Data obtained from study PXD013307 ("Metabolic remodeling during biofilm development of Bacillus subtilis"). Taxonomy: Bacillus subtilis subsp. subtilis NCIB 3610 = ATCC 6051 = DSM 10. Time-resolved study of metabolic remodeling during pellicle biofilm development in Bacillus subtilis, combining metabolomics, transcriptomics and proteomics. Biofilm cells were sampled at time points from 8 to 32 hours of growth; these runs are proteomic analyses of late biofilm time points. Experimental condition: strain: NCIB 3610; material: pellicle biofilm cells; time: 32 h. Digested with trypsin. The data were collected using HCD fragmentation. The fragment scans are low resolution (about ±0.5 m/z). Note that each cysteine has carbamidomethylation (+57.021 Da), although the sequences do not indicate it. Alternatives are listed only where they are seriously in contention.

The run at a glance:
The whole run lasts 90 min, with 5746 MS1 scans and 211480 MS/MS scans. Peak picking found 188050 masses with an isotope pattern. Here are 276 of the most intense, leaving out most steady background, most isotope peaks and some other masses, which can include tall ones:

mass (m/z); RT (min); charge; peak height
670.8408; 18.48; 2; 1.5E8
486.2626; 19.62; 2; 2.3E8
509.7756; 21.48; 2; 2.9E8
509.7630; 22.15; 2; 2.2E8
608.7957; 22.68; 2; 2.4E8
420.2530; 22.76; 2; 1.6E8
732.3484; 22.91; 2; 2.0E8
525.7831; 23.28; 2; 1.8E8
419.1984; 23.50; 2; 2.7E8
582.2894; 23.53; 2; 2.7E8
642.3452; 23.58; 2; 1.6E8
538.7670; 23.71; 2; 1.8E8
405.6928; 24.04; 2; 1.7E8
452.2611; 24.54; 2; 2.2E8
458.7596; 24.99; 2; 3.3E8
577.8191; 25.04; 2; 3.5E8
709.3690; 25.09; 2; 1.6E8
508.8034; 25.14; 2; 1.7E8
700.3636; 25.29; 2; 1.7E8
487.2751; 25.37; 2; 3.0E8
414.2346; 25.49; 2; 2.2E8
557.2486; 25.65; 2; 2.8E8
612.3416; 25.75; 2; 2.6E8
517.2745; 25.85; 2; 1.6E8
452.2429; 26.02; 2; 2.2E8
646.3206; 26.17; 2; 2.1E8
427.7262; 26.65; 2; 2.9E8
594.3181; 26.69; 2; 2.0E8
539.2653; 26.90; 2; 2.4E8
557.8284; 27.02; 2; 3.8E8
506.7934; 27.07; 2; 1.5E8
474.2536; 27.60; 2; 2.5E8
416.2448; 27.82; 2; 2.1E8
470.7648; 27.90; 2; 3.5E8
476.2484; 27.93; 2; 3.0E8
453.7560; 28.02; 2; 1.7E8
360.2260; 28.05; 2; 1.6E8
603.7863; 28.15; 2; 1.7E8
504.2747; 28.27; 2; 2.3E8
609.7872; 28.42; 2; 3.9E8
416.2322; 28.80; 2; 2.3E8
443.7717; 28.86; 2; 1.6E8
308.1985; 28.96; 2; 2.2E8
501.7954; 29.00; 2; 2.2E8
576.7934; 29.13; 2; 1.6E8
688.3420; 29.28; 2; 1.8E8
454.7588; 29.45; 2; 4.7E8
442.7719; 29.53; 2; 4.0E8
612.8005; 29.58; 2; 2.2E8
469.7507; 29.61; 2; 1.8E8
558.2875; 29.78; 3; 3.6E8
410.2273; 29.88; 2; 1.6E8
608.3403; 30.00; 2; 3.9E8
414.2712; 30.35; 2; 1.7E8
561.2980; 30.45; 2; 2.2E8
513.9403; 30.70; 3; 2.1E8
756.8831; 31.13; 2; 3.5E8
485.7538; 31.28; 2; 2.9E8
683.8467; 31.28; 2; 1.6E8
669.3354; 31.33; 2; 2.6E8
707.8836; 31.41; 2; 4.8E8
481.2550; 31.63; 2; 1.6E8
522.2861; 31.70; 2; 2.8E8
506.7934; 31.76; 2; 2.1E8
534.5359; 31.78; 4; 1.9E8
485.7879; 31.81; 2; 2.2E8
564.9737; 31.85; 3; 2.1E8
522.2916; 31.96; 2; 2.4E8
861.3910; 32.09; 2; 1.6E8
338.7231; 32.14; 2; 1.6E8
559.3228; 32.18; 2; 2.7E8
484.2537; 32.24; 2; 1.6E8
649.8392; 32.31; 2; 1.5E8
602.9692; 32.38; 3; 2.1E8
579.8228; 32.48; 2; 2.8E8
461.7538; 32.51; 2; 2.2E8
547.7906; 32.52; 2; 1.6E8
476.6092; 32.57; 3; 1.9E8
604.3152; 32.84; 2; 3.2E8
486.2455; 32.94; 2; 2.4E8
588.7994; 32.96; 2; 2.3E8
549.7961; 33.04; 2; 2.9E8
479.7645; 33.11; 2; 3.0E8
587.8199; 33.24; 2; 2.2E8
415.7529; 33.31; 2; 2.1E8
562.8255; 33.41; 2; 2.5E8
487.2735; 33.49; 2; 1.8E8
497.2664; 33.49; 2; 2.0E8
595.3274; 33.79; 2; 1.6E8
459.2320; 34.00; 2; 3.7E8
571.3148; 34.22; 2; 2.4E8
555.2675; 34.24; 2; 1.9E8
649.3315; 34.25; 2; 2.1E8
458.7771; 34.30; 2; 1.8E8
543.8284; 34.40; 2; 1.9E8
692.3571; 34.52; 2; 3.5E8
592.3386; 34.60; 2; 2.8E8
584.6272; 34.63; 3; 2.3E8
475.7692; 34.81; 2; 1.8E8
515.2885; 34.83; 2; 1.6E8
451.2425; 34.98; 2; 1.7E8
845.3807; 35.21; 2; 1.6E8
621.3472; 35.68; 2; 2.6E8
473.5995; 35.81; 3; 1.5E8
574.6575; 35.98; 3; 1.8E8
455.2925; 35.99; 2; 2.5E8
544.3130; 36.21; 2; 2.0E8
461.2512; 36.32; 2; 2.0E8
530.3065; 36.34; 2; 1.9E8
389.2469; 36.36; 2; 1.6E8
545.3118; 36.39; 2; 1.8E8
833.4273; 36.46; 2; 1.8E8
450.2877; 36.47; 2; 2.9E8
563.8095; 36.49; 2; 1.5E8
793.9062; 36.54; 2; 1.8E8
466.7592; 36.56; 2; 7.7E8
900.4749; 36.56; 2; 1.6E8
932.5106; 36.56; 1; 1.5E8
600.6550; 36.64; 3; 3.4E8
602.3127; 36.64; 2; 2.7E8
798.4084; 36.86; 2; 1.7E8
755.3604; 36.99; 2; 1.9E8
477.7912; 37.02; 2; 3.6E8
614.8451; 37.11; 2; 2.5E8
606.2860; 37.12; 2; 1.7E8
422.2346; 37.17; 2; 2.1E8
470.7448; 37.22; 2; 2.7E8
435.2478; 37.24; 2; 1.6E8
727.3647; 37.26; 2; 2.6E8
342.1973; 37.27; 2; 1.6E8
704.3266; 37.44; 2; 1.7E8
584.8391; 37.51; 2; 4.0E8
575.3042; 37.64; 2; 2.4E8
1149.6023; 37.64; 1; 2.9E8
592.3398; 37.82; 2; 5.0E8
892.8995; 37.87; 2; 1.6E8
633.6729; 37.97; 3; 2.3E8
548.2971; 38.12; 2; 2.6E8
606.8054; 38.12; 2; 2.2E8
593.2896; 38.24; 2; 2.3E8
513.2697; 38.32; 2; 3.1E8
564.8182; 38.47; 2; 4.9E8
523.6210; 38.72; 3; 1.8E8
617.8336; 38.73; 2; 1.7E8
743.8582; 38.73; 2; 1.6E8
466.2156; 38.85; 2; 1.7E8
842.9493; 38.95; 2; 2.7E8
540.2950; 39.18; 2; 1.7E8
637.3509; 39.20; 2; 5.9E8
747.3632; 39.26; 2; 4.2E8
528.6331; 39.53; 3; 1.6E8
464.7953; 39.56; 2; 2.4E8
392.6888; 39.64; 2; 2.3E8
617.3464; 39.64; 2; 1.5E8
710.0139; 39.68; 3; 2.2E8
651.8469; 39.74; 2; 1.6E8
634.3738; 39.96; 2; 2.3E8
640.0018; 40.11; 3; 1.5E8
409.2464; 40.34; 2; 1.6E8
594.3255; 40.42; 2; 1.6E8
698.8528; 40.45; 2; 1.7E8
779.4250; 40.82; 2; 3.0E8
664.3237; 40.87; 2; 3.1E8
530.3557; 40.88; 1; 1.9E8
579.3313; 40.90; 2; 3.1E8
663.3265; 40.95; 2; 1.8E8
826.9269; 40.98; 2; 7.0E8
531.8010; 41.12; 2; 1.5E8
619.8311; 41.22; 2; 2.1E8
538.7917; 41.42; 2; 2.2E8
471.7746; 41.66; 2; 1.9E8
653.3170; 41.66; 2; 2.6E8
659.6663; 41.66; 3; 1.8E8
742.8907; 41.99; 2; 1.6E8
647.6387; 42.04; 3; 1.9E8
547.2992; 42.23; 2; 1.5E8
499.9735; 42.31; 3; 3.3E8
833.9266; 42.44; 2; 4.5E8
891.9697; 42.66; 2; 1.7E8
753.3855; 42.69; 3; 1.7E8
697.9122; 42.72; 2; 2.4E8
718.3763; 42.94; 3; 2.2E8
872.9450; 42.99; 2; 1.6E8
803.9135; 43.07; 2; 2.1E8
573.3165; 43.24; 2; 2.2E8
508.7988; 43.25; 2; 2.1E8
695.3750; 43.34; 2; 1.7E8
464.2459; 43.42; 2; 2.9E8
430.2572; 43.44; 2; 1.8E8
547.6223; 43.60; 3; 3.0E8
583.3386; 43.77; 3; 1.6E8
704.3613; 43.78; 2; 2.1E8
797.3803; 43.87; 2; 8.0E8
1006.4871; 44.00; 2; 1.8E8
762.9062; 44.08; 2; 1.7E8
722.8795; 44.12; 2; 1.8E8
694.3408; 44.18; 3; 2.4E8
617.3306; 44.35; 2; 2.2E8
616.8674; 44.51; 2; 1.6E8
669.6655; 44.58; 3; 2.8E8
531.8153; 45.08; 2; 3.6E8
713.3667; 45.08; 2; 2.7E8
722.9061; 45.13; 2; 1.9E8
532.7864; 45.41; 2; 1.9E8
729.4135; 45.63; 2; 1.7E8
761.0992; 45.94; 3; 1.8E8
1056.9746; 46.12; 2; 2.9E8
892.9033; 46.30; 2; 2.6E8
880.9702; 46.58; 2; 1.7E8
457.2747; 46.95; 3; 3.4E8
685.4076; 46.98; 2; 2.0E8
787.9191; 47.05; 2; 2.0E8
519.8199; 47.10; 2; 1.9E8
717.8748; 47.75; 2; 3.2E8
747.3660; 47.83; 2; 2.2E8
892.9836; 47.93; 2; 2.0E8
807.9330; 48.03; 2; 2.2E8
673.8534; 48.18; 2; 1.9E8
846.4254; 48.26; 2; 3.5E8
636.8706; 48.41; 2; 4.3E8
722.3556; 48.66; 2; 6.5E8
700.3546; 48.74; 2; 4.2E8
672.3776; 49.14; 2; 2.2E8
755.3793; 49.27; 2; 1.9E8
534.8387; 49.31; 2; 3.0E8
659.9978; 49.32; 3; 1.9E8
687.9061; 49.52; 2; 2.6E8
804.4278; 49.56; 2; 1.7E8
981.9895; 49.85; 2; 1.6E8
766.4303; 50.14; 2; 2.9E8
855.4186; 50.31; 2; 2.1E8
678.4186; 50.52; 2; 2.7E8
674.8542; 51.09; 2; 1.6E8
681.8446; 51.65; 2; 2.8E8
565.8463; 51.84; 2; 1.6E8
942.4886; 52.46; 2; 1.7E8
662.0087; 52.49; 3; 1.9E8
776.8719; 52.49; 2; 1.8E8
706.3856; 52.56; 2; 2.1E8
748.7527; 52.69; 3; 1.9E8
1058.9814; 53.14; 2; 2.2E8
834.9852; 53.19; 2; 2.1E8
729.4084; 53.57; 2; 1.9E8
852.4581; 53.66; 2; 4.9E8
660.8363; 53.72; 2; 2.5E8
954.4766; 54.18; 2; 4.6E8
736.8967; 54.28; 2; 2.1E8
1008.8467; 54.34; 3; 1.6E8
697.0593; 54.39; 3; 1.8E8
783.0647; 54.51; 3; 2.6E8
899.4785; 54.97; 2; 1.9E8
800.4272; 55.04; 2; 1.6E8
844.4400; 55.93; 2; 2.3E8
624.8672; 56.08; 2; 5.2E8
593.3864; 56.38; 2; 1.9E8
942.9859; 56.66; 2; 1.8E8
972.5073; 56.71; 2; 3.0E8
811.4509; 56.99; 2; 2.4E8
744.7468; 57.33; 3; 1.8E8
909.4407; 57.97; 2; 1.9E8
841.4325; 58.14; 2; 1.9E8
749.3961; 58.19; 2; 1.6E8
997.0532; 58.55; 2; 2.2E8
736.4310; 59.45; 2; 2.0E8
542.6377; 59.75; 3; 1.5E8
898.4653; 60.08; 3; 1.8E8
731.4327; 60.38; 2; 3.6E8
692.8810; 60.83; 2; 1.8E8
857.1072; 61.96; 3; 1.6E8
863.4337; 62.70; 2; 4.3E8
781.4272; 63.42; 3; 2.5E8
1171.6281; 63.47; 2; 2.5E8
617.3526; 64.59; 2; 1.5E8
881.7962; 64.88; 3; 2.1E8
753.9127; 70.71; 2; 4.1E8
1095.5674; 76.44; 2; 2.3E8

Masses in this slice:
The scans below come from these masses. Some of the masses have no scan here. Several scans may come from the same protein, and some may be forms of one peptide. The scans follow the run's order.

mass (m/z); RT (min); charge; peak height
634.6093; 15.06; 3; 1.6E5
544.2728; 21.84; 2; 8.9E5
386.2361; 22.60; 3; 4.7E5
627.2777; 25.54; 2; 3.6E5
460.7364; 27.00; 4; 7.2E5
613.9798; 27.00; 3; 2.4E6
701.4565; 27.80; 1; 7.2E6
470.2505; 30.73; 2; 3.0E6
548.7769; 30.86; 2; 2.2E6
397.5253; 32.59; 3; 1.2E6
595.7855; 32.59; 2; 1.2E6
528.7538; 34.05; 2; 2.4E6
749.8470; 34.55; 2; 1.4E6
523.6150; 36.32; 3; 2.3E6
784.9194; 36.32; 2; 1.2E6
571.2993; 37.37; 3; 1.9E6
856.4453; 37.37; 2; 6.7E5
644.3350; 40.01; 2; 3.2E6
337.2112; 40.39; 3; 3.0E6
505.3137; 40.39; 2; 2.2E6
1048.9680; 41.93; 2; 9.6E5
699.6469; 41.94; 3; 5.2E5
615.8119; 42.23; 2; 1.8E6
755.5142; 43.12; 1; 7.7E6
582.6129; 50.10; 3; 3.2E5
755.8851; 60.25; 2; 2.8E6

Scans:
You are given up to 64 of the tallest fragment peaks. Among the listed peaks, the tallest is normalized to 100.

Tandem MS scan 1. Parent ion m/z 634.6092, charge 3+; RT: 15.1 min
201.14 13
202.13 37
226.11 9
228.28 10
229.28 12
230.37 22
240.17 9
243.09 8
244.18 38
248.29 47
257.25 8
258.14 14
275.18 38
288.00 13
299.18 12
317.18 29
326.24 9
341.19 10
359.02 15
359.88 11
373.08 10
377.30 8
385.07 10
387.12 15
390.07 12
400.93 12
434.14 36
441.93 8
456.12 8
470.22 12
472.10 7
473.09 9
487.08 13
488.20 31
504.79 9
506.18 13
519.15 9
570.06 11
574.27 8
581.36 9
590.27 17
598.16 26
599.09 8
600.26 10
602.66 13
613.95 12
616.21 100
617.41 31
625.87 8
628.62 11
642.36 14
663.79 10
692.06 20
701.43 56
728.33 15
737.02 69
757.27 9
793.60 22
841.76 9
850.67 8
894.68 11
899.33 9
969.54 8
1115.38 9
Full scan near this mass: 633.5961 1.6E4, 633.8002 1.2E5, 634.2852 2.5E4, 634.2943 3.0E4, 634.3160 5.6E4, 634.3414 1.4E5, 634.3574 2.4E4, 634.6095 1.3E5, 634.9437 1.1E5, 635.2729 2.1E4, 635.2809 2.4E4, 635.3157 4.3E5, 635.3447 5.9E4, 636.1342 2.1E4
Annotation: 275.18 [y(2)]; 390.07 [y(3)]; 642.36 [y(5)]; 1115.38 [y(9)]; 701.43 [y(12) 2+]; 737.02 [y(13) 2+]; 793.60 [y(14) 2+]; 850.67 [y(15) 2+]; 894.68 [y(16) 2+]; 202.13 [b(2)]; 317.18 [b(3)]; 257.25 [y(2)-H2O]; 258.14 [y(2)-NH3]; 299.18 [b(3)-H2O]; 757.27 [y(6) or b(14) 2+]
Proposed peptide: NSDLAGTQNEDDHDDKK
How sure: firm, 99%
Source protein: Polyketide synthase PksN (pksN, O31782)

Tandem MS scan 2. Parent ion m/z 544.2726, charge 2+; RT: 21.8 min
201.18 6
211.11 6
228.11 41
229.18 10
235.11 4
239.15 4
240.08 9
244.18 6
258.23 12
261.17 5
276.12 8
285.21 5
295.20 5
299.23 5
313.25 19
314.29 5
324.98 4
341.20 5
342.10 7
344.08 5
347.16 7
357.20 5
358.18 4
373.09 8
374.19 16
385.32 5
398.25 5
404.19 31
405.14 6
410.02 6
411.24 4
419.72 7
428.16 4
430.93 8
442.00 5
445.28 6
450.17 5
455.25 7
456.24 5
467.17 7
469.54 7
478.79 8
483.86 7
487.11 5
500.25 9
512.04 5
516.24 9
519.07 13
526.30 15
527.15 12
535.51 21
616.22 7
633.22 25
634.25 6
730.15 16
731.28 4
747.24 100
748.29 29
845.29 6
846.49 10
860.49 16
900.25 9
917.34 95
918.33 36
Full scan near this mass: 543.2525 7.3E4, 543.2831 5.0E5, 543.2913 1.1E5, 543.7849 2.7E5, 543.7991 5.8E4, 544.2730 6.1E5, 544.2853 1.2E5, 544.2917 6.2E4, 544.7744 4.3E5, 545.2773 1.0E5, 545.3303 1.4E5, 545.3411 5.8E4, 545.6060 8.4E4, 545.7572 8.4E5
Annotation: 276.12 [y(2)]; 347.16 [y(3)]; 404.19 [y(4)]; 519.07 [y(5)]; 633.22 [y(6)]; 747.24 [y(7)]; 374.19 [y(7) 2+]; 860.49 [y(8)]; 430.93 [y(8) 2+]; 917.34 [y(9)]; 516.24 [y(10) 2+]; 228.11 [b(3)]; 341.20 [b(4)]; 455.25 [b(5)]; 616.22 [y(6)-NH3]; 730.15 [y(7)-NH3]; 900.25 [y(9)-NH3]; 313.25 [a(4)]; 535.51 [prec-H2O 2+]; 405.14 [y(4) isotope]; 634.25 [y(6) isotope]; 731.28 [y(7)-NH3 isotope]; 748.29 [y(7) isotope]; 918.33 [y(9) isotope]
Proposed peptide: GIGINNDGAEK
How sure: firm, 99%
Source protein: Polyketide synthase PksN (pksN, O31782)

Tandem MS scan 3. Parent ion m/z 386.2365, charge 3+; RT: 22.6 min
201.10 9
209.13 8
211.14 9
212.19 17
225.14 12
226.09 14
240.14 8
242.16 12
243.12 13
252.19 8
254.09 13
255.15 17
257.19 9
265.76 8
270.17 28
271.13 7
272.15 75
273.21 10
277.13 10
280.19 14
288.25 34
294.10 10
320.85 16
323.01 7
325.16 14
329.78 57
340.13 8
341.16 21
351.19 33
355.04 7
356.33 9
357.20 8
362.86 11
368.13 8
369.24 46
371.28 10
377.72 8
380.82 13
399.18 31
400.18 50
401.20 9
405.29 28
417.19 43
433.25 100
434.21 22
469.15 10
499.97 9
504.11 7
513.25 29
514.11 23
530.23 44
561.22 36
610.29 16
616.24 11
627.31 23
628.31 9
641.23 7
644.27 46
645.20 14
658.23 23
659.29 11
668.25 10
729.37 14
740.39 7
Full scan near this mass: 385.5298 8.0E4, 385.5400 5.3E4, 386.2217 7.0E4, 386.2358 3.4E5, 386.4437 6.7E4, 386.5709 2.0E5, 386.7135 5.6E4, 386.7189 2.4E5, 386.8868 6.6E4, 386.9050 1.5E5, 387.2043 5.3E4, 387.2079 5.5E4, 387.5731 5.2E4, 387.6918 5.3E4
Annotation: 272.15 [y(2)]; 400.18 [y(3)]; 513.25 [y(4)]; 627.31 [y(5)]; 362.86 [y(6) 2+]; 270.17 [b(2)]; 433.25 [b(3)]; 530.23 [b(4)]; 265.76 [b(4) 2+]; 644.27 [b(5)]; 254.09 [y(2)-H2O]; 252.19 [b(2)-H2O]; 740.39 [b(6)-NH3]; 401.20 [y(3) isotope]; 434.21 [b(3) isotope]; 628.31 [y(5) isotope]; 645.20 [b(5) isotope]
Proposed peptide: RLYPNIKPR
How sure: firm, 99%
Source protein: Polyketide synthase PksN (pksN, O31782)

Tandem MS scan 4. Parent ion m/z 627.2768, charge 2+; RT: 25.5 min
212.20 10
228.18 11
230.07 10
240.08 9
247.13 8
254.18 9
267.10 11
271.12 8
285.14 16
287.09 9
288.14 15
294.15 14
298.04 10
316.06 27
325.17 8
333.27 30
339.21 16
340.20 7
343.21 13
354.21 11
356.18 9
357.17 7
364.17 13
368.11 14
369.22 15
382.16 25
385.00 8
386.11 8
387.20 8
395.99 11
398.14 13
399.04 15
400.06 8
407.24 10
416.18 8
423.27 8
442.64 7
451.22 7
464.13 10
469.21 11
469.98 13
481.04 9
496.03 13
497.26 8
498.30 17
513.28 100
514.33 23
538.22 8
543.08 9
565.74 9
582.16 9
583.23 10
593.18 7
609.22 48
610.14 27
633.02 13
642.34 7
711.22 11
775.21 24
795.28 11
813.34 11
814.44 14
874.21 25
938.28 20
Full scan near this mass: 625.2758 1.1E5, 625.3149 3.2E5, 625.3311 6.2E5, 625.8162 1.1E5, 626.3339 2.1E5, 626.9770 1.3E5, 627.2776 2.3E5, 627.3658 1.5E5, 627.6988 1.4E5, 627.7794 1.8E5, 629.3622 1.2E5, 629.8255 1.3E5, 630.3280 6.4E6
Annotation: 288.14 [y(2)]; 416.18 [y(3)]; 513.28 [y(4)]; 775.21 [y(6)]; 316.06 [b(3)]; 271.12 [y(2)-NH3]; 298.04 [b(3)-H2O]; 451.22 [a(4)]; 938.28 [y(7) or a(8)]; 514.33 [y(4) isotope]
Proposed peptide: DAEYM[+15.9949]DPQLR
How sure: good, 95%
Source protein: Polyketide synthase PksN (pksN, O31782)

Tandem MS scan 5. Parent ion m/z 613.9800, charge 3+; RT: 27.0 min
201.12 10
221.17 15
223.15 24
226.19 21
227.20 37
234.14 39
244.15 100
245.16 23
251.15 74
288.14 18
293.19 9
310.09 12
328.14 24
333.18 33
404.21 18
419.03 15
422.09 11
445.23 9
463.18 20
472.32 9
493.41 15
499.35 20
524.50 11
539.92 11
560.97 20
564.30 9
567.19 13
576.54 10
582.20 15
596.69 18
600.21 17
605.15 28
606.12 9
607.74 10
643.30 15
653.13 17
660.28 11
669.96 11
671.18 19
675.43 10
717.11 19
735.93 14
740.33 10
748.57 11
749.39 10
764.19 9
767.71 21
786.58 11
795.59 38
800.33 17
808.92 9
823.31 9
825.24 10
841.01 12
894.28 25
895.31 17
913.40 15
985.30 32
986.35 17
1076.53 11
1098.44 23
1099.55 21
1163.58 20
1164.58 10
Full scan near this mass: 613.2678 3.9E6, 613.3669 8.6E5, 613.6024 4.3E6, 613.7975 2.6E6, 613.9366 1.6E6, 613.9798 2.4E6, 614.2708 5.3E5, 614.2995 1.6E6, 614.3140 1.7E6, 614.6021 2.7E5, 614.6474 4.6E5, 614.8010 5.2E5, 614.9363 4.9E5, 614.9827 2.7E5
Annotation: 463.18 [y(5)]; 600.21 [y(6)]; 671.18 [y(7)]; 800.33 [y(8)]; 913.40 [y(9)]; 1076.53 [y(10)]; 1163.58 [y(11)]; 795.59 [y(15) 2+]; 251.15 [b(2)]; 764.19 [b(7)]; 288.14 [y(3)-NH3]; 445.23 [y(5)-H2O]; 223.15 [a(2)]; 576.54 [y(16) 3+ or b(10)-H2O 2+]; 582.20 [y(11) 2+ or y(6)-H2O]; 1164.58 [y(11) isotope]
Proposed peptide: IHPETVSYIEAHGTGTK
How sure: firm, 99%
Source protein: Polyketide synthase PksN (pksN, O31782)

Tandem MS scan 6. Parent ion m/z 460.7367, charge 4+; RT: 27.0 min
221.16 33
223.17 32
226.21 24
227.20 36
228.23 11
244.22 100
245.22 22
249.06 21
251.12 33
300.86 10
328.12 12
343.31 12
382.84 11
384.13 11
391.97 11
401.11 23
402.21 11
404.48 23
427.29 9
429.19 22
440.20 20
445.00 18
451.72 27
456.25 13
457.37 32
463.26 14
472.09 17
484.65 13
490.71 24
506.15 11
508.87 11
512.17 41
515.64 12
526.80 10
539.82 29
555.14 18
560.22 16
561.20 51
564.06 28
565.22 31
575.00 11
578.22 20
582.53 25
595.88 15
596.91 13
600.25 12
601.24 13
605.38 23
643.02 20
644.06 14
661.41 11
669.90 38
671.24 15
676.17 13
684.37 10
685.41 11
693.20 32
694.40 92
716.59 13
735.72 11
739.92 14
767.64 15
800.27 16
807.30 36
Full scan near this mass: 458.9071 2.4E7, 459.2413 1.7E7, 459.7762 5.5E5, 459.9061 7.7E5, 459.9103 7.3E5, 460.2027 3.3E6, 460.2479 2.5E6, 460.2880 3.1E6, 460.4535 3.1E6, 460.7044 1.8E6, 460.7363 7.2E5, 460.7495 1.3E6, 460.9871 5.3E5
Same neutral mass as scan 5, at another charge and at about the same time. The peaks in common include that scan's b(2), y(5), y(6), y(7) and y(8).
Annotation: 463.26 [y(5)]; 600.25 [y(6)]; 671.24 [y(7)]; 800.27 [y(8)]; 457.37 [y(9) 2+]; 582.53 [y(11) 2+]; 251.12 [b(2)]; 578.22 [b(5)]; 223.17 [a(2)]
Proposed peptide: IHPETVSYIEAHGTGTK
How sure: firm, 99%
Source protein: Polyketide synthase PksN (pksN, O31782)

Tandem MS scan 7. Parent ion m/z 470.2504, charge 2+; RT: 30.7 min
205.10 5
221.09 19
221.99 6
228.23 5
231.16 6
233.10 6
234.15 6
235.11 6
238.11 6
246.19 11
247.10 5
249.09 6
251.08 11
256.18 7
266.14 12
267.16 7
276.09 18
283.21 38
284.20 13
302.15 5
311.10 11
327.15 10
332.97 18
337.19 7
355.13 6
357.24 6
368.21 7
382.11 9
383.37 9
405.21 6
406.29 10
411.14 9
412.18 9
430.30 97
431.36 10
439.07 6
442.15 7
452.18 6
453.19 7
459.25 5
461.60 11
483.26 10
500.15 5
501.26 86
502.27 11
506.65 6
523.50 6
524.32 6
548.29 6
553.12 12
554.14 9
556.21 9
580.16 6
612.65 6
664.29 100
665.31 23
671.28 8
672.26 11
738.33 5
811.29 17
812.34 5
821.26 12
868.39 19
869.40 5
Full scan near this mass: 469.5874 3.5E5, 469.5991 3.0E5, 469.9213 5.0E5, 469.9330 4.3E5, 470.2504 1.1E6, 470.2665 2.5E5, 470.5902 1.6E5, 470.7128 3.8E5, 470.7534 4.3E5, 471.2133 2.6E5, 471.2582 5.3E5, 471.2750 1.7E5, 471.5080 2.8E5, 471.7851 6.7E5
Annotation: 246.19 [y(2)]; 430.30 [y(4)]; 501.26 [y(5)]; 251.08 [y(5) 2+]; 664.29 [y(6)]; 811.29 [y(7)]; 406.29 [y(7) 2+]; 868.39 [y(8)]; 276.09 [b(3)]; 439.07 [b(4)]; 412.18 [y(4)-H2O]; 483.26 [y(5)-H2O]; 411.14 [a(4)]; 431.36 [y(4) isotope]; 502.27 [y(5) isotope]; 665.31 [y(6) isotope]; 812.34 [y(7) isotope]; 869.40 [y(8) isotope]
Proposed peptide: AGFYAPSVK
How sure: firm, 99%
Source protein: Polyketide synthase PksN (pksN, O31782)

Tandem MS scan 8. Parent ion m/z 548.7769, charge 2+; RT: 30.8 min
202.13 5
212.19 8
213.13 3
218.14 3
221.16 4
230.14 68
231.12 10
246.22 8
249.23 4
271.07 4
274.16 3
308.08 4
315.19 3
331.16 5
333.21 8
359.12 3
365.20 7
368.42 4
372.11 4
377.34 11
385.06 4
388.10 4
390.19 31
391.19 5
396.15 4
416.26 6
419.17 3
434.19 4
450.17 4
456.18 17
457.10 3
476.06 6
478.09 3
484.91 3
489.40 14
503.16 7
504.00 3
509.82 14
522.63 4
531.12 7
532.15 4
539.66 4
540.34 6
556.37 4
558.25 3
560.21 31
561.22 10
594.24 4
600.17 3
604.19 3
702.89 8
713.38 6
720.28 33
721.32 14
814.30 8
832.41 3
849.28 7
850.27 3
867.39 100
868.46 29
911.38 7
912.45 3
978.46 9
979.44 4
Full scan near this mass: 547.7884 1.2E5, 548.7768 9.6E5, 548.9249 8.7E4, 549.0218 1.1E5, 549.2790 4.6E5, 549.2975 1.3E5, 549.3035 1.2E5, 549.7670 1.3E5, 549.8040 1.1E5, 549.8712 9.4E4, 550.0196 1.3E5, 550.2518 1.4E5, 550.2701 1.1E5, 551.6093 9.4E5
Annotation: 246.22 [y(2)]; 333.21 [y(3)]; 390.19 [y(4)]; 503.16 [y(5)]; 560.21 [y(6)]; 720.28 [y(7)]; 867.39 [y(8)]; 230.14 [b(2)]; 377.34 [b(3)]; 594.24 [b(5)]; 315.19 [y(3)-H2O]; 372.11 [y(4)-H2O]; 978.46 [y(9)-NH3]; 489.40 [y(9)-H2O 2+]; 212.19 [b(2)-H2O]; 359.12 [b(3)-H2O]; 202.13 [a(2)]; 391.19 [y(4) isotope]; 504.00 [y(5) isotope]; 561.22 [y(6) isotope]; 721.32 [y(7) isotope]; 868.46 [y(8) isotope]; 979.44 [y(9)-NH3 isotope]
Proposed peptide: TQFCGIGSVK
How sure: firm, 99%
Source protein: Polyketide synthase PksN (pksN, O31782) (or a close relative)

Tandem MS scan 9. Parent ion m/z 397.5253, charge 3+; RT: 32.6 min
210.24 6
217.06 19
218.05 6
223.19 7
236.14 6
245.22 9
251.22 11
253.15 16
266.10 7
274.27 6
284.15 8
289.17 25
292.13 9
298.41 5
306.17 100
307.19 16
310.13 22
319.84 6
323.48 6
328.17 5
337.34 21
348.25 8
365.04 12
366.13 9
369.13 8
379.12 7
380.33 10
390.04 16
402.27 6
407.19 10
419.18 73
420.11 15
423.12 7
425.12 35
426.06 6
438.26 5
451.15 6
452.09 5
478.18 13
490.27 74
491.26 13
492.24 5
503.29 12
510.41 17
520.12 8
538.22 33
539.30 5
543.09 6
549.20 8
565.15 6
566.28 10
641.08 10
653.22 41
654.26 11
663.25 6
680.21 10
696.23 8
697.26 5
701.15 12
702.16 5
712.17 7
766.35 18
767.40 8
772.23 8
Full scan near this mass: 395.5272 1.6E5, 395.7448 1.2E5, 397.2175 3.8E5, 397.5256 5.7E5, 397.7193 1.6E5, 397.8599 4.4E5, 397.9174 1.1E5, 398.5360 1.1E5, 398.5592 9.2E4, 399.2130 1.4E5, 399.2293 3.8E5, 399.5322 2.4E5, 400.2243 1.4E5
Annotation: 306.17 [y(2)]; 419.18 [y(3)]; 490.27 [y(4)]; 653.22 [y(5)]; 766.35 [y(6)]; 425.12 [b(4)]; 772.23 [b(7)]; 407.19 [b(4)-H2O]; 538.22 [b(5) or y(9) 2+]; 420.11 [y(3) isotope]; 426.06 [b(4) isotope]; 491.26 [y(4) isotope]; 654.26 [y(5) isotope]; 767.40 [y(6) isotope]
Proposed peptide: DGDHIYAIMR
How sure: firm, 99%
Source protein: Polyketide synthase PksN (pksN, O31782)

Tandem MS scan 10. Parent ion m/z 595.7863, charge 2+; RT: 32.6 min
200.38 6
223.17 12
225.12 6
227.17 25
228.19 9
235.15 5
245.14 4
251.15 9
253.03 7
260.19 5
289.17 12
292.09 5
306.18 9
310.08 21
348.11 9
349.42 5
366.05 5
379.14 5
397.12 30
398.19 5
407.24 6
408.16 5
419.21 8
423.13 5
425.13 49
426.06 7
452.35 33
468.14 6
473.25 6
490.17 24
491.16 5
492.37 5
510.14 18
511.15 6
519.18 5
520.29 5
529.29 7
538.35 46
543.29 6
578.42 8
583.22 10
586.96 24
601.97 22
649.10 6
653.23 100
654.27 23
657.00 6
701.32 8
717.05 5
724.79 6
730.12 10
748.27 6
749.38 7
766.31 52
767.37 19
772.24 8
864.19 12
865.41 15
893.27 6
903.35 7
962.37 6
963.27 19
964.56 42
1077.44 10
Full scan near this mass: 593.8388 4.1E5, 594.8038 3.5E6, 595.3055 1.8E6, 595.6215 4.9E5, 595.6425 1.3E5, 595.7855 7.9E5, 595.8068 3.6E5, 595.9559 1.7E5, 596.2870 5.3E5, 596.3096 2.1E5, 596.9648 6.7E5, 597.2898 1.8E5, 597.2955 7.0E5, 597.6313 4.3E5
The same neutral mass as scan 9, at another charge and at about the same time. Shared peaks include scan 9's b(4), b(7), y(2), y(3), y(4), y(5) and y(6).
Annotation: 306.18 [y(2)]; 419.21 [y(3)]; 490.17 [y(4)]; 653.23 [y(5)]; 766.31 [y(6)]; 903.35 [y(7)]; 452.35 [y(7) 2+]; 425.13 [b(4)]; 701.32 [b(6)]; 772.24 [b(7)]; 289.17 [y(2)-NH3]; 473.25 [y(4)-NH3]; 749.38 [y(6)-NH3]; 407.24 [b(4)-H2O]; 260.19 [a(3)]; 397.12 [a(4)]; 510.14 [a(5) or y(8) 2+]; 538.35 [y(9) 2+ or b(5)]; 586.96 [prec-H2O 2+]; 426.06 [b(4) isotope]; 491.16 [y(4) isotope]; 654.27 [y(5) isotope]; 767.37 [y(6) isotope]
Proposed peptide: DGDHIYAIMR
How sure: firm, 99%
Source protein: Polyketide synthase PksN (pksN, O31782)

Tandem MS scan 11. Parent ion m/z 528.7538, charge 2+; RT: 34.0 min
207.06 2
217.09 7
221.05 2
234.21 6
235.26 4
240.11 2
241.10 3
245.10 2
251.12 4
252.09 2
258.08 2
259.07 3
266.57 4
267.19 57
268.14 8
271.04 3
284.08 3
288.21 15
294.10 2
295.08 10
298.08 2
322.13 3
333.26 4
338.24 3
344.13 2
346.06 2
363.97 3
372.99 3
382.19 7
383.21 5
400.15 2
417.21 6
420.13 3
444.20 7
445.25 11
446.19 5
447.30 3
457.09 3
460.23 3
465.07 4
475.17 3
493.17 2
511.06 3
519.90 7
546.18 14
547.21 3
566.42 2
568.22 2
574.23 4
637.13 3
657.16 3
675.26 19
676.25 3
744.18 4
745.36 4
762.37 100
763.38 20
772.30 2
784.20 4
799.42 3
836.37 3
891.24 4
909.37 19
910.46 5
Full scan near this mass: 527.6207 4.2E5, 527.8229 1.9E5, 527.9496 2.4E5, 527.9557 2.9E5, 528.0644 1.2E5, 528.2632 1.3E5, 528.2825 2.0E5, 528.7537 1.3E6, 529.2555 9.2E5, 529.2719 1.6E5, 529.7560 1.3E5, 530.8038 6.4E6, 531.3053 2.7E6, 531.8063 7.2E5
Annotation: 288.21 [y(2)]; 417.21 [y(3)]; 546.18 [y(4)]; 675.26 [y(5)]; 762.37 [y(6)]; 909.37 [y(7)]; 295.08 [b(2)]; 382.19 [b(3)]; 400.15 [y(3)-NH3]; 493.17 [b(4)-H2O]; 267.19 [a(2)]; 547.21 [y(4) isotope]; 676.25 [y(5) isotope]; 763.38 [y(6) isotope]; 910.46 [y(7) isotope]
Proposed peptide: FFSEEELR
How sure: firm, 99%
Source protein: Polyketide synthase PksN (pksN, O31782)

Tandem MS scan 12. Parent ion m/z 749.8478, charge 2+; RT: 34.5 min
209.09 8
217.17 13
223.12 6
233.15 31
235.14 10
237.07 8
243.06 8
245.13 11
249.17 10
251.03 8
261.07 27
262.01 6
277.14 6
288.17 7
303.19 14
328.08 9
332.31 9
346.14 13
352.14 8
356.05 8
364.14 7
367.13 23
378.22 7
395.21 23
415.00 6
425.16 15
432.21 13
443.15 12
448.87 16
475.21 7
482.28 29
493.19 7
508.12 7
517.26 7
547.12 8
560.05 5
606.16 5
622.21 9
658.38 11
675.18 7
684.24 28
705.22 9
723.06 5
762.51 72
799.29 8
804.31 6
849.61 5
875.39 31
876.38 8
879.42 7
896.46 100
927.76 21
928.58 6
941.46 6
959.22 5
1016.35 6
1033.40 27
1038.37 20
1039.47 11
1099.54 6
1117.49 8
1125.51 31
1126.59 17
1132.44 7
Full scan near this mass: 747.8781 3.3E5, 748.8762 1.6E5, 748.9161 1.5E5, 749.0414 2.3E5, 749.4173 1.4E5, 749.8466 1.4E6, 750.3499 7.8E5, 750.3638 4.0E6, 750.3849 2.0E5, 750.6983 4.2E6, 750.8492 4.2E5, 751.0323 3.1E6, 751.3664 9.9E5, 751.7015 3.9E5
Annotation: 303.19 [y(2)]; 432.21 [y(3)]; 547.12 [y(4)]; 675.18 [y(5)]; 762.51 [y(6)]; 875.39 [y(7)]; 1038.37 [y(8)]; 1125.51 [y(9)]; 261.07 [b(2)]; 243.06 [b(2)-H2O]; 443.15 [b(4)-H2O]; 606.16 [b(5)-H2O]; 233.15 [a(2)]; 346.14 [a(3)]; 876.38 [y(7) isotope]; 1039.47 [y(8) isotope]; 1126.59 [y(9) isotope]
Proposed peptide: EMLSYISQDEQR
How sure: firm, 99%
Source protein: Polyketide synthase PksN (pksN, O31782)

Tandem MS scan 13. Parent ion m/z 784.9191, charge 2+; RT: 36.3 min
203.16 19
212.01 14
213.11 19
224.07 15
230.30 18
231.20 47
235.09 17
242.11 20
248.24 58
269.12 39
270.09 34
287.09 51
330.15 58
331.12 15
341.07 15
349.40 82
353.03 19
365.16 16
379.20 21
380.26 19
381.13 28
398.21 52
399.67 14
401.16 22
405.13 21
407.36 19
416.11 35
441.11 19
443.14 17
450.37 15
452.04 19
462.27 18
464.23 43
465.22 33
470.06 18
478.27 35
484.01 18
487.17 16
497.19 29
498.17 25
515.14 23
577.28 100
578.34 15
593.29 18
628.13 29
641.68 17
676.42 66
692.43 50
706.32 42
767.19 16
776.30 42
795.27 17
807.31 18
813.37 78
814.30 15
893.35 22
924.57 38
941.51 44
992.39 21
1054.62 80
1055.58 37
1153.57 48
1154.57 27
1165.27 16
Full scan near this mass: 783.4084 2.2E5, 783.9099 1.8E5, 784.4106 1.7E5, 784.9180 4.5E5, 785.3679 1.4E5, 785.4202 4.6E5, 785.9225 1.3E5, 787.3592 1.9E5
Annotation: 248.24 [y(2)]; 349.40 [y(3)]; 464.23 [y(4)]; 577.28 [y(5)]; 676.42 [y(6)]; 813.37 [y(7)]; 407.36 [y(7) 2+]; 941.51 [y(8)]; 1054.62 [y(9)]; 1153.57 [y(10)]; 692.43 [y(12) 2+]; 287.09 [b(3)]; 416.11 [b(4)]; 515.14 [b(5)]; 628.13 [b(6)]; 893.35 [b(8)]; 992.39 [b(9)]; 269.12 [b(3)-H2O]; 497.19 [b(5)-H2O]; 487.17 [a(5)]; 776.30 [prec-H2O 2+]; 578.34 [y(5) isotope]; 814.30 [y(7) isotope]; 1055.58 [y(9) isotope]; 1154.57 [y(10) isotope]
Proposed peptide: GQTEVIQHVLDTTK
How sure: firm, 99%
Source protein: Polyketide synthase PksN (pksN, O31782)

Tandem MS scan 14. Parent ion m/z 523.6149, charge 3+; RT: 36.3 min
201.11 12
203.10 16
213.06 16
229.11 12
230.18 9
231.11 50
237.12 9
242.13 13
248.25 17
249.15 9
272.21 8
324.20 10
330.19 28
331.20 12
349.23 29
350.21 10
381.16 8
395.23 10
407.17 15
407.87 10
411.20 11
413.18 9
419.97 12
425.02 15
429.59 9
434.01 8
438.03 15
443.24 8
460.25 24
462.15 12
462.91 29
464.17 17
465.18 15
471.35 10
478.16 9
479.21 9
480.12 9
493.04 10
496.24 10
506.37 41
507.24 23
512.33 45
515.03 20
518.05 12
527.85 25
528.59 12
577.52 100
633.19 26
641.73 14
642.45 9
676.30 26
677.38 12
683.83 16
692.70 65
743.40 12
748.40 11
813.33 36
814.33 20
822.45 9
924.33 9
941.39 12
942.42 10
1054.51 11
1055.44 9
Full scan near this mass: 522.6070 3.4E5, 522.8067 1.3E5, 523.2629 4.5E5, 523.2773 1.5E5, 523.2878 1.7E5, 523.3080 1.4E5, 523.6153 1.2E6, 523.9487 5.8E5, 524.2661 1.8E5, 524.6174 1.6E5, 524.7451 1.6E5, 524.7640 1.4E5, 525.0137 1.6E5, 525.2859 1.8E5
Same neutral mass as scan 13, at another charge and at about the same time. The peaks in common include scan 13's y(3), y(4), y(6), y(7), y(7) 2+, y(8), y(9) and y(12) 2+.
Annotation: 248.25 [y(2)]; 349.23 [y(3)]; 464.17 [y(4)]; 676.30 [y(6)]; 813.33 [y(7)]; 407.17 [y(7) 2+]; 941.39 [y(8)]; 471.35 [y(8) 2+]; 1054.51 [y(9)]; 527.85 [y(9) 2+]; 577.52 [y(10) 2+]; 641.73 [y(11) 2+]; 692.70 [y(12) 2+]; 231.11 [y(2)-NH3]; 462.15 [y(12) 3+ or y(8)-H2O 2+]; 350.21 [y(3) isotope]; 677.38 [y(6) isotope]; 814.33 [y(7) isotope]; 1055.44 [y(9) isotope]
Proposed peptide: GQTEVIQHVLDTTK
How sure: firm, 99%
Source protein: Polyketide synthase PksN (pksN, O31782)

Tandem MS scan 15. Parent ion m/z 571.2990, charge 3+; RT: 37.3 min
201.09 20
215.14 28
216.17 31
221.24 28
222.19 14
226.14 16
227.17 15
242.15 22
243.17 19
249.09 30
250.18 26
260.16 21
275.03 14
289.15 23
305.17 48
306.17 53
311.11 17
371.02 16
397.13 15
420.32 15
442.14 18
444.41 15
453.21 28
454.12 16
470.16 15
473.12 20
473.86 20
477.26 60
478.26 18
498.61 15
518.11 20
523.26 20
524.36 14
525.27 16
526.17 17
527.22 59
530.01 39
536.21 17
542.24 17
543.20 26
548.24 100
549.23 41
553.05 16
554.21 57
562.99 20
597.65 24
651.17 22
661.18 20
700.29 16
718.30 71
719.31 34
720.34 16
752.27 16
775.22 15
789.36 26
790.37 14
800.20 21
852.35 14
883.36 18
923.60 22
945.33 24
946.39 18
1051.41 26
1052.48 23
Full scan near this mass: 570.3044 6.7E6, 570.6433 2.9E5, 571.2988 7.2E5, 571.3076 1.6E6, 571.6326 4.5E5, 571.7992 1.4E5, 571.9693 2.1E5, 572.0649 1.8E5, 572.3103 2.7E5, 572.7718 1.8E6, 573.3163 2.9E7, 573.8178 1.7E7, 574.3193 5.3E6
Annotation: 260.16 [y(2)]; 420.32 [y(3)]; 477.26 [y(4)]; 548.24 [y(5)]; 661.18 [y(6)]; 718.30 [y(7)]; 789.36 [y(8)]; 216.17 [b(2)]; 523.26 [b(5)]; 852.35 [b(8)]; 923.60 [b(9)]; 1051.41 [b(11)]; 526.17 [b(11) 2+]; 242.15 [y(2)-H2O]; 700.29 [y(7)-H2O]; 311.11 [b(3)-H2O]; 478.26 [y(4) isotope]; 549.23 [y(5) isotope]; 719.31 [y(7) isotope]; 790.37 [y(8) isotope]
Proposed peptide: TNIGHLDTAAGLAGCIK
How sure: firm, 99%
Source protein: Polyketide synthase PksN (pksN, O31782) (or a close relative)

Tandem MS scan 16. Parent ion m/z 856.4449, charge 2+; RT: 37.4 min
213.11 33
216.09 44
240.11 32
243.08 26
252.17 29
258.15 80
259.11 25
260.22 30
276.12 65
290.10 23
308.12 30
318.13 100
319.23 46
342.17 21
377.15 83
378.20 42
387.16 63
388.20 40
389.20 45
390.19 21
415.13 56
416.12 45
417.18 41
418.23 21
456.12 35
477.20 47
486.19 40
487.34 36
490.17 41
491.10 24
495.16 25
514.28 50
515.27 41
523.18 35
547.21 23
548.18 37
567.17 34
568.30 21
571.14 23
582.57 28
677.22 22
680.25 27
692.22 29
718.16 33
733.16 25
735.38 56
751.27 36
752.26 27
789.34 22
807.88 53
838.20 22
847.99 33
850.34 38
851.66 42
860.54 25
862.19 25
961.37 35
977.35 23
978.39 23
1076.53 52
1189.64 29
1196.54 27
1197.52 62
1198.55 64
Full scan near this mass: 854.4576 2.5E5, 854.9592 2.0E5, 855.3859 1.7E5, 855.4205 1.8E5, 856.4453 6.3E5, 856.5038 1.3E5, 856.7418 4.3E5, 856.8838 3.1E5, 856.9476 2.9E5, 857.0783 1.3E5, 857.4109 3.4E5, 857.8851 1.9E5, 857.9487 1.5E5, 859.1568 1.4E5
The same neutral mass as scan 15, in a different charge state and at about the same time. Recurring here: scan 15's b(2), b(5), y(2), y(4), y(5) and y(8).
Annotation: 260.22 [y(2)]; 477.20 [y(4)]; 548.18 [y(5)]; 789.34 [y(8)]; 860.54 [y(9)]; 961.37 [y(10)]; 1076.53 [y(11)]; 1189.64 [y(12)]; 692.22 [y(14) 2+]; 216.09 [b(2)]; 523.18 [b(5)]; 751.27 [b(7)]; 243.08 [y(2)-NH3]; 733.16 [b(7)-H2O]; 977.35 [b(10)-NH3]; 495.16 [a(5)]
Proposed peptide: TNIGHLDTAAGLAGCIK
How sure: firm, 99%
Source protein: Polyketide synthase PksN (pksN, O31782) (or a close relative)

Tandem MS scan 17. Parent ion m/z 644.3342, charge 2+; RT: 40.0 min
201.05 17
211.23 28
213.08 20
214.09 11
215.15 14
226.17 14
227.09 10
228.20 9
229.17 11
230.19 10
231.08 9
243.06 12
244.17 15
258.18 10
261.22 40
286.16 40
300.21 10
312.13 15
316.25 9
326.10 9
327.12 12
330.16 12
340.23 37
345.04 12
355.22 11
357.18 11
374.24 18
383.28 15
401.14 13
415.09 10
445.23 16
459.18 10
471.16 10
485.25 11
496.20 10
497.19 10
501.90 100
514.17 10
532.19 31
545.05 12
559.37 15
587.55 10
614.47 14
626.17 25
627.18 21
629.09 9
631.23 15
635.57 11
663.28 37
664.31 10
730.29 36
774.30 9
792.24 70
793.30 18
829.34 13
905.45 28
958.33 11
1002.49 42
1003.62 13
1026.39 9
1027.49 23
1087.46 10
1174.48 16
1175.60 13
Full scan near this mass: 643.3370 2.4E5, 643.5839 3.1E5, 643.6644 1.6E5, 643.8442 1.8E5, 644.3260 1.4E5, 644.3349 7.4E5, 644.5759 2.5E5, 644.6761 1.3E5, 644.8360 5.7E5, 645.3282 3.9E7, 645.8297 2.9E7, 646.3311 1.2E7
Annotation: 261.22 [y(2)]; 374.24 [y(3)]; 445.23 [y(4)]; 532.19 [y(5)]; 663.28 [y(6)]; 792.24 [y(7)]; 905.45 [y(8)]; 1002.49 [y(9)]; 501.90 [y(9) 2+]; 559.37 [y(10) 2+]; 1174.48 [y(11)]; 286.16 [b(3)]; 383.28 [b(4)]; 496.20 [b(5)]; 1027.49 [b(10)]; 243.06 [y(2)-H2O]; 357.18 [y(3)-NH3]; 258.18 [a(3)]; 355.22 [a(4)]; 635.57 [prec-H2O 2+]; 664.31 [y(6) isotope]; 793.30 [y(7) isotope]; 1003.62 [y(9) isotope]; 1175.60 [y(11) isotope]
Proposed peptide: LGDPIEMSALNK
How sure: firm, 99%
Source protein: Polyketide synthase PksN (pksN, O31782)

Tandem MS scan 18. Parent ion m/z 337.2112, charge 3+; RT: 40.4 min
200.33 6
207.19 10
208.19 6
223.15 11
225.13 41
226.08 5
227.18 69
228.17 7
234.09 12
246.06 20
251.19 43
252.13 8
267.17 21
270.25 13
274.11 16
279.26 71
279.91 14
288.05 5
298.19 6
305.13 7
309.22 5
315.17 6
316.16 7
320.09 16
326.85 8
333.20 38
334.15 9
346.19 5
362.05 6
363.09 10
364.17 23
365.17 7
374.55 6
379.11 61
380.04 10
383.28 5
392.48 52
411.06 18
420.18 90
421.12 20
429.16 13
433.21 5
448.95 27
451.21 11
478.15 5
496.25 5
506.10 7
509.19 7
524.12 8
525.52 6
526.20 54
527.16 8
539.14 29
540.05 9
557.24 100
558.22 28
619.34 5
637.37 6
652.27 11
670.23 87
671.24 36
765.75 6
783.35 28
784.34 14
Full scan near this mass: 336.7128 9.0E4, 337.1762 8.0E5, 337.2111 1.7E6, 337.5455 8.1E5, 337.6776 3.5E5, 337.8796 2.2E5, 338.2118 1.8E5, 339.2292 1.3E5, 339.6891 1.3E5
Annotation: 333.20 [y(2)]; 420.18 [y(3)]; 557.24 [y(4)]; 279.26 [y(4) 2+]; 670.23 [y(5)]; 783.35 [y(6)]; 392.48 [y(6) 2+]; 448.95 [y(7) 2+]; 315.17 [y(2)-H2O]; 316.16 [y(2)-NH3]; 270.25 [y(4)-H2O 2+]; 652.27 [y(5)-H2O]; 227.18 [b(2) or b(4) 2+]; 421.12 [y(3) isotope]; 558.22 [y(4) isotope]; 671.24 [y(5) isotope]; 784.34 [y(6) isotope]
Proposed peptide: LLLLHSWK
How sure: firm, 99%
Source protein: Polyketide synthase PksN (pksN, O31782)

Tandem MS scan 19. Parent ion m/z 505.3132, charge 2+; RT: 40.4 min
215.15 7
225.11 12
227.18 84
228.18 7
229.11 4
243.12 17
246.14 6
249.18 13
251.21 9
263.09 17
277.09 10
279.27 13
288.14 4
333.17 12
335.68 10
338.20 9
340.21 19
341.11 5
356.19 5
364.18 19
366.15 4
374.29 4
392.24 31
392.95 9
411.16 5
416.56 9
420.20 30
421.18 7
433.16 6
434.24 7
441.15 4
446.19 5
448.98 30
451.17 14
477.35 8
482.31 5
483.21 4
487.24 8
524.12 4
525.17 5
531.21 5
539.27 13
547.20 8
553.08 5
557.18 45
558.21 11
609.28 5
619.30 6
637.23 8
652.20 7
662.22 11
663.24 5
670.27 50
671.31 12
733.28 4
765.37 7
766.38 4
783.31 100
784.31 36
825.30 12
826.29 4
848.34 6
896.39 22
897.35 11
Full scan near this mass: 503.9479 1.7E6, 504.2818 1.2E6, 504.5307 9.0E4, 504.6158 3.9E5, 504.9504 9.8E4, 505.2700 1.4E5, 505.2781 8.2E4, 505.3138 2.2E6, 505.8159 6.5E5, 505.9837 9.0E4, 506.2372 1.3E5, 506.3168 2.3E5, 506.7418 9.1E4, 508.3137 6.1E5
Same neutral mass as scan 18, in a different charge state and at about the same time. Shared peaks include that scan's y(2), y(3), y(4), y(4) 2+, y(5), y(6), y(6) 2+ and y(7) 2+.
Annotation: 333.17 [y(2)]; 420.20 [y(3)]; 557.18 [y(4)]; 279.27 [y(4) 2+]; 670.27 [y(5)]; 335.68 [y(5) 2+]; 783.31 [y(6)]; 392.24 [y(6) 2+]; 896.39 [y(7)]; 448.98 [y(7) 2+]; 227.18 [b(2)]; 340.21 [b(3)]; 652.20 [y(5)-H2O]; 765.37 [y(6)-H2O]; 421.18 [y(3) isotope]; 558.21 [y(4) isotope]; 671.31 [y(5) isotope]; 784.31 [y(6) isotope]; 897.35 [y(7) isotope]
Proposed peptide: LLLLHSWK
How sure: firm, 99%
Source protein: Polyketide synthase PksN (pksN, O31782)

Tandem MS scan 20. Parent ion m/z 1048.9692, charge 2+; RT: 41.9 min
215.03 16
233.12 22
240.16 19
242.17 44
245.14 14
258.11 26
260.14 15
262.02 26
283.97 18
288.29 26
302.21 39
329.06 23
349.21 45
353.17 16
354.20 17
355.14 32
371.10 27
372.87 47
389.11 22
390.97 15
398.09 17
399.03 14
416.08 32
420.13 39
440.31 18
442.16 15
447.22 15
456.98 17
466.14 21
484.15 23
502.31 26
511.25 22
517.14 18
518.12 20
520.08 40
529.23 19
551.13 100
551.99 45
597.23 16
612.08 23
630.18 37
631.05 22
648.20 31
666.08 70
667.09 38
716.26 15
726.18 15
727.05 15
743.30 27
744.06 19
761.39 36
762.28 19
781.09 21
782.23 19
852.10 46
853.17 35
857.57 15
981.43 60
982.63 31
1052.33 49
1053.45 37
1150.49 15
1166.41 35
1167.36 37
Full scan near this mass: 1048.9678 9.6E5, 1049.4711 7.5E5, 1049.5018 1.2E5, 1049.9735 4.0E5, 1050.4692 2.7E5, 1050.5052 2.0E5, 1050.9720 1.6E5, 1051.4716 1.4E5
Annotation: 262.02 [y(2)]; 349.21 [y(3)]; 420.13 [y(4)]; 551.13 [y(5)]; 666.08 [y(6)]; 781.09 [y(7)]; 852.10 [y(8)]; 981.43 [y(9)]; 1052.33 [y(10)]; 1166.41 [y(11)]; 612.08 [y(12) 2+]; 233.12 [b(2)]; 390.97 [b(4)]; 520.08 [b(5)]; 648.20 [b(6)]; 761.39 [b(7)]; 245.14 [y(2)-NH3]; 215.03 [b(2)-H2O]; 502.31 [b(5)-H2O]; 630.18 [b(6)-H2O]; 743.30 [b(7)-H2O]; 551.99 [y(5) isotope]; 667.09 [y(6) isotope]; 762.28 [b(7) isotope]; 982.63 [y(9) isotope]; 1053.45 [y(10) isotope]
Proposed peptide: MTSAEQLLGNAEADDMASSR
How sure: firm, 99%
Source protein: Polyketide synthase PksN (pksN, O31782)

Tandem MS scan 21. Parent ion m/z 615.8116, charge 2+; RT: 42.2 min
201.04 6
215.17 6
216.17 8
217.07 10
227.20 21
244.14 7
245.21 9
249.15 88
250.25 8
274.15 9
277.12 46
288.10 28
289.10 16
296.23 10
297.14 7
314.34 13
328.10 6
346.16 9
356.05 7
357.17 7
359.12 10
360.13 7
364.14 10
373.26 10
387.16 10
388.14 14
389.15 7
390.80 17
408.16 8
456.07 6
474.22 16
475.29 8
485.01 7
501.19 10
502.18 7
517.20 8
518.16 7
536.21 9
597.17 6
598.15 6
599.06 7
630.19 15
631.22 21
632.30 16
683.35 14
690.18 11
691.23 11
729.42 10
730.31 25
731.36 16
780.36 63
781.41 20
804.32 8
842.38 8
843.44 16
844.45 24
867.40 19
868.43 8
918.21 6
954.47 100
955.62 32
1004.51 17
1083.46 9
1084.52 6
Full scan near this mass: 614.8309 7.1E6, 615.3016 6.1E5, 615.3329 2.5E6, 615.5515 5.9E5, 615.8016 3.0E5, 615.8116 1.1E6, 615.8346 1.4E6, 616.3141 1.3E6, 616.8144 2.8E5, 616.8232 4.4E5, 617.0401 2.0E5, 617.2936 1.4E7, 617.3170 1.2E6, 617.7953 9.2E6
Annotation: 274.15 [y(2)]; 373.26 [y(3)]; 536.21 [y(4)]; 683.35 [y(5)]; 780.36 [y(6)]; 390.80 [y(6) 2+]; 867.40 [y(7)]; 954.47 [y(8)]; 1083.46 [y(9)]; 277.12 [b(2)]; 364.14 [b(3)]; 346.16 [b(3)-H2O]; 249.15 [a(2)]; 781.41 [y(6) isotope]; 868.43 [y(7) isotope]; 955.62 [y(8) isotope]; 1084.52 [y(9) isotope]
Proposed peptide: FESSPFYVVR
How sure: firm, 99%
Source protein: Polyketide synthase PksN (pksN, O31782)

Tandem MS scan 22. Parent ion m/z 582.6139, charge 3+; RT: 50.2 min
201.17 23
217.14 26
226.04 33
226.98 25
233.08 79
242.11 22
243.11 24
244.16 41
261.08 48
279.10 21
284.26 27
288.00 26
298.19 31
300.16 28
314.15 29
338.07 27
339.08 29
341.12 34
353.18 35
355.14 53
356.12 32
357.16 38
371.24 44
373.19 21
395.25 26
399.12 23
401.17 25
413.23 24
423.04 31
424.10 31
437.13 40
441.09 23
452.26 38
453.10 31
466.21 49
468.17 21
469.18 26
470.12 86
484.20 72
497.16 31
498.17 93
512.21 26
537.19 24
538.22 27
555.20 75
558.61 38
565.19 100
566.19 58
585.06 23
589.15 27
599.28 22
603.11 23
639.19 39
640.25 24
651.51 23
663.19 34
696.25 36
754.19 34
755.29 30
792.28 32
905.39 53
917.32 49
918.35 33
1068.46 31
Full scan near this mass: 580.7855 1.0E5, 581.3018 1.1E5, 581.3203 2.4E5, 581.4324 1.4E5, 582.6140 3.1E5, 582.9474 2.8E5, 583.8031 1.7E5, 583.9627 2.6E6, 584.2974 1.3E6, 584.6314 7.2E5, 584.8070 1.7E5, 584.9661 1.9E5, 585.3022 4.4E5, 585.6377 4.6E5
Annotation: 589.15 [y(4)]; 466.21 [y(7) 2+]; 558.61 [y(9) 2+]; 651.51 [y(10) 2+]; 314.15 [b(3)]
Proposed peptide: LAEMWANGFHVEWR
How sure: fair, 65%
Competing matches: DSLTDAIIYDSDYVR (speculative, 15%)
The evidence is split between these peptides.
Source protein: Polyketide synthase PksN (pksN, O31782), if the peptide is right

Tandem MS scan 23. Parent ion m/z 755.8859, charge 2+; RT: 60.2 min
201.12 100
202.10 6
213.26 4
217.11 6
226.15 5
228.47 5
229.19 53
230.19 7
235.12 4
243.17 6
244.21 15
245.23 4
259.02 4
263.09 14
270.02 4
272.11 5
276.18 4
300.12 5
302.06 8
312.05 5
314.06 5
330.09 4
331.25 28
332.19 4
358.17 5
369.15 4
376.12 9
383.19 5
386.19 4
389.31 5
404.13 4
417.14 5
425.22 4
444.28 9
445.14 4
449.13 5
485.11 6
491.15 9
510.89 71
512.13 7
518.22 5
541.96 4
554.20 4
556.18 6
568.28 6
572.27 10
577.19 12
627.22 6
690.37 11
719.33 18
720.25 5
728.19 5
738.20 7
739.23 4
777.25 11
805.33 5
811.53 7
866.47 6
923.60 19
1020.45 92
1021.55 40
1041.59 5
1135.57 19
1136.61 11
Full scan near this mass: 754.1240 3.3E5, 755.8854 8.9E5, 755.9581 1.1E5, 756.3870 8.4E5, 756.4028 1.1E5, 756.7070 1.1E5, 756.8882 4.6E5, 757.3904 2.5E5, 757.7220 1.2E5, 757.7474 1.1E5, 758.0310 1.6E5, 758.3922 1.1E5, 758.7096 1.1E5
Annotation: 244.21 [y(2)]; 331.25 [y(3)]; 444.28 [y(4)]; 572.27 [y(5)]; 719.33 [y(6)]; 866.47 [y(7)]; 923.60 [y(8)]; 1020.45 [y(9)]; 510.89 [y(9) 2+]; 1135.57 [y(10)]; 229.19 [b(2)]; 376.12 [b(3)]; 491.15 [b(4)]; 226.15 [y(2)-H2O]; 314.06 [y(3)-NH3]; 358.17 [b(3)-H2O]; 627.22 [b(6)-H2O]; 201.12 [a(2)]; 720.25 [y(6) isotope]; 1021.55 [y(9) isotope]; 1136.61 [y(10) isotope]
Proposed peptide: DLFDPGFFQISPK
How sure: firm, 99%
Source protein: Polyketide synthase PksN (pksN, O31782)

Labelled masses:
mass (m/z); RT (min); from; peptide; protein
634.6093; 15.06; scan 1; NSDLAGTQNEDDHDDKK; pksN
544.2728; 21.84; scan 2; GIGINNDGAEK; pksN
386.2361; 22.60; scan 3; RLYPNIKPR; pksN
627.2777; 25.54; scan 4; DAEYM[+15.9949]DPQLR; pksN
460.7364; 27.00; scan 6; IHPETVSYIEAHGTGTK; pksN
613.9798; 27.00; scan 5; IHPETVSYIEAHGTGTK; pksN
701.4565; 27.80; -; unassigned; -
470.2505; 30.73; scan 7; AGFYAPSVK; pksN
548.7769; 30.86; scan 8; TQFCGIGSVK; pksN (or a close relative)
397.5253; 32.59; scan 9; DGDHIYAIMR; pksN
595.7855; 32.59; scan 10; DGDHIYAIMR; pksN
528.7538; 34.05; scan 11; FFSEEELR; pksN
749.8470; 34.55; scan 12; EMLSYISQDEQR; pksN
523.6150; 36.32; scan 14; GQTEVIQHVLDTTK; pksN
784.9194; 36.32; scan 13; GQTEVIQHVLDTTK; pksN
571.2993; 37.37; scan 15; TNIGHLDTAAGLAGCIK; pksN (or a close relative)
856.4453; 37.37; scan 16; TNIGHLDTAAGLAGCIK; pksN (or a close relative)
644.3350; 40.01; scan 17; LGDPIEMSALNK; pksN
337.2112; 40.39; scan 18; LLLLHSWK; pksN
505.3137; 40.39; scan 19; LLLLHSWK; pksN
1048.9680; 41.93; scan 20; MTSAEQLLGNAEADDMASSR; pksN
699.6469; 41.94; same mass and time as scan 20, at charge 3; MTSAEQLLGNAEADDMASSR; pksN
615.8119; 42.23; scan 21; FESSPFYVVR; pksN
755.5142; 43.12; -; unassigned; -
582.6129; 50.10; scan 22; LAEMWANGFHVEWR (uncertain); pksN, if the peptide is right
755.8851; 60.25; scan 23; DLFDPGFFQISPK; pksN

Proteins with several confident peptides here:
- Scans 1, 2, 3, 4, 5, 6, 7, 8, 9, 10, 11, 12, 13, 14, 15, 16, 17, 18, 19, 20, 21 and 23: 17 peptides of Polyketide synthase PksN (pksN, O31782). These scans cover residues 1059-1075, 1123-1130, 1155-1185, 1342-1414, 1423-1449, 1474-1483, 1550-1561, 1618-1637 and 1660-1668 of its 5488 residues. 2 of the peptides could also come from a close relative. Scan 22 may belong here too.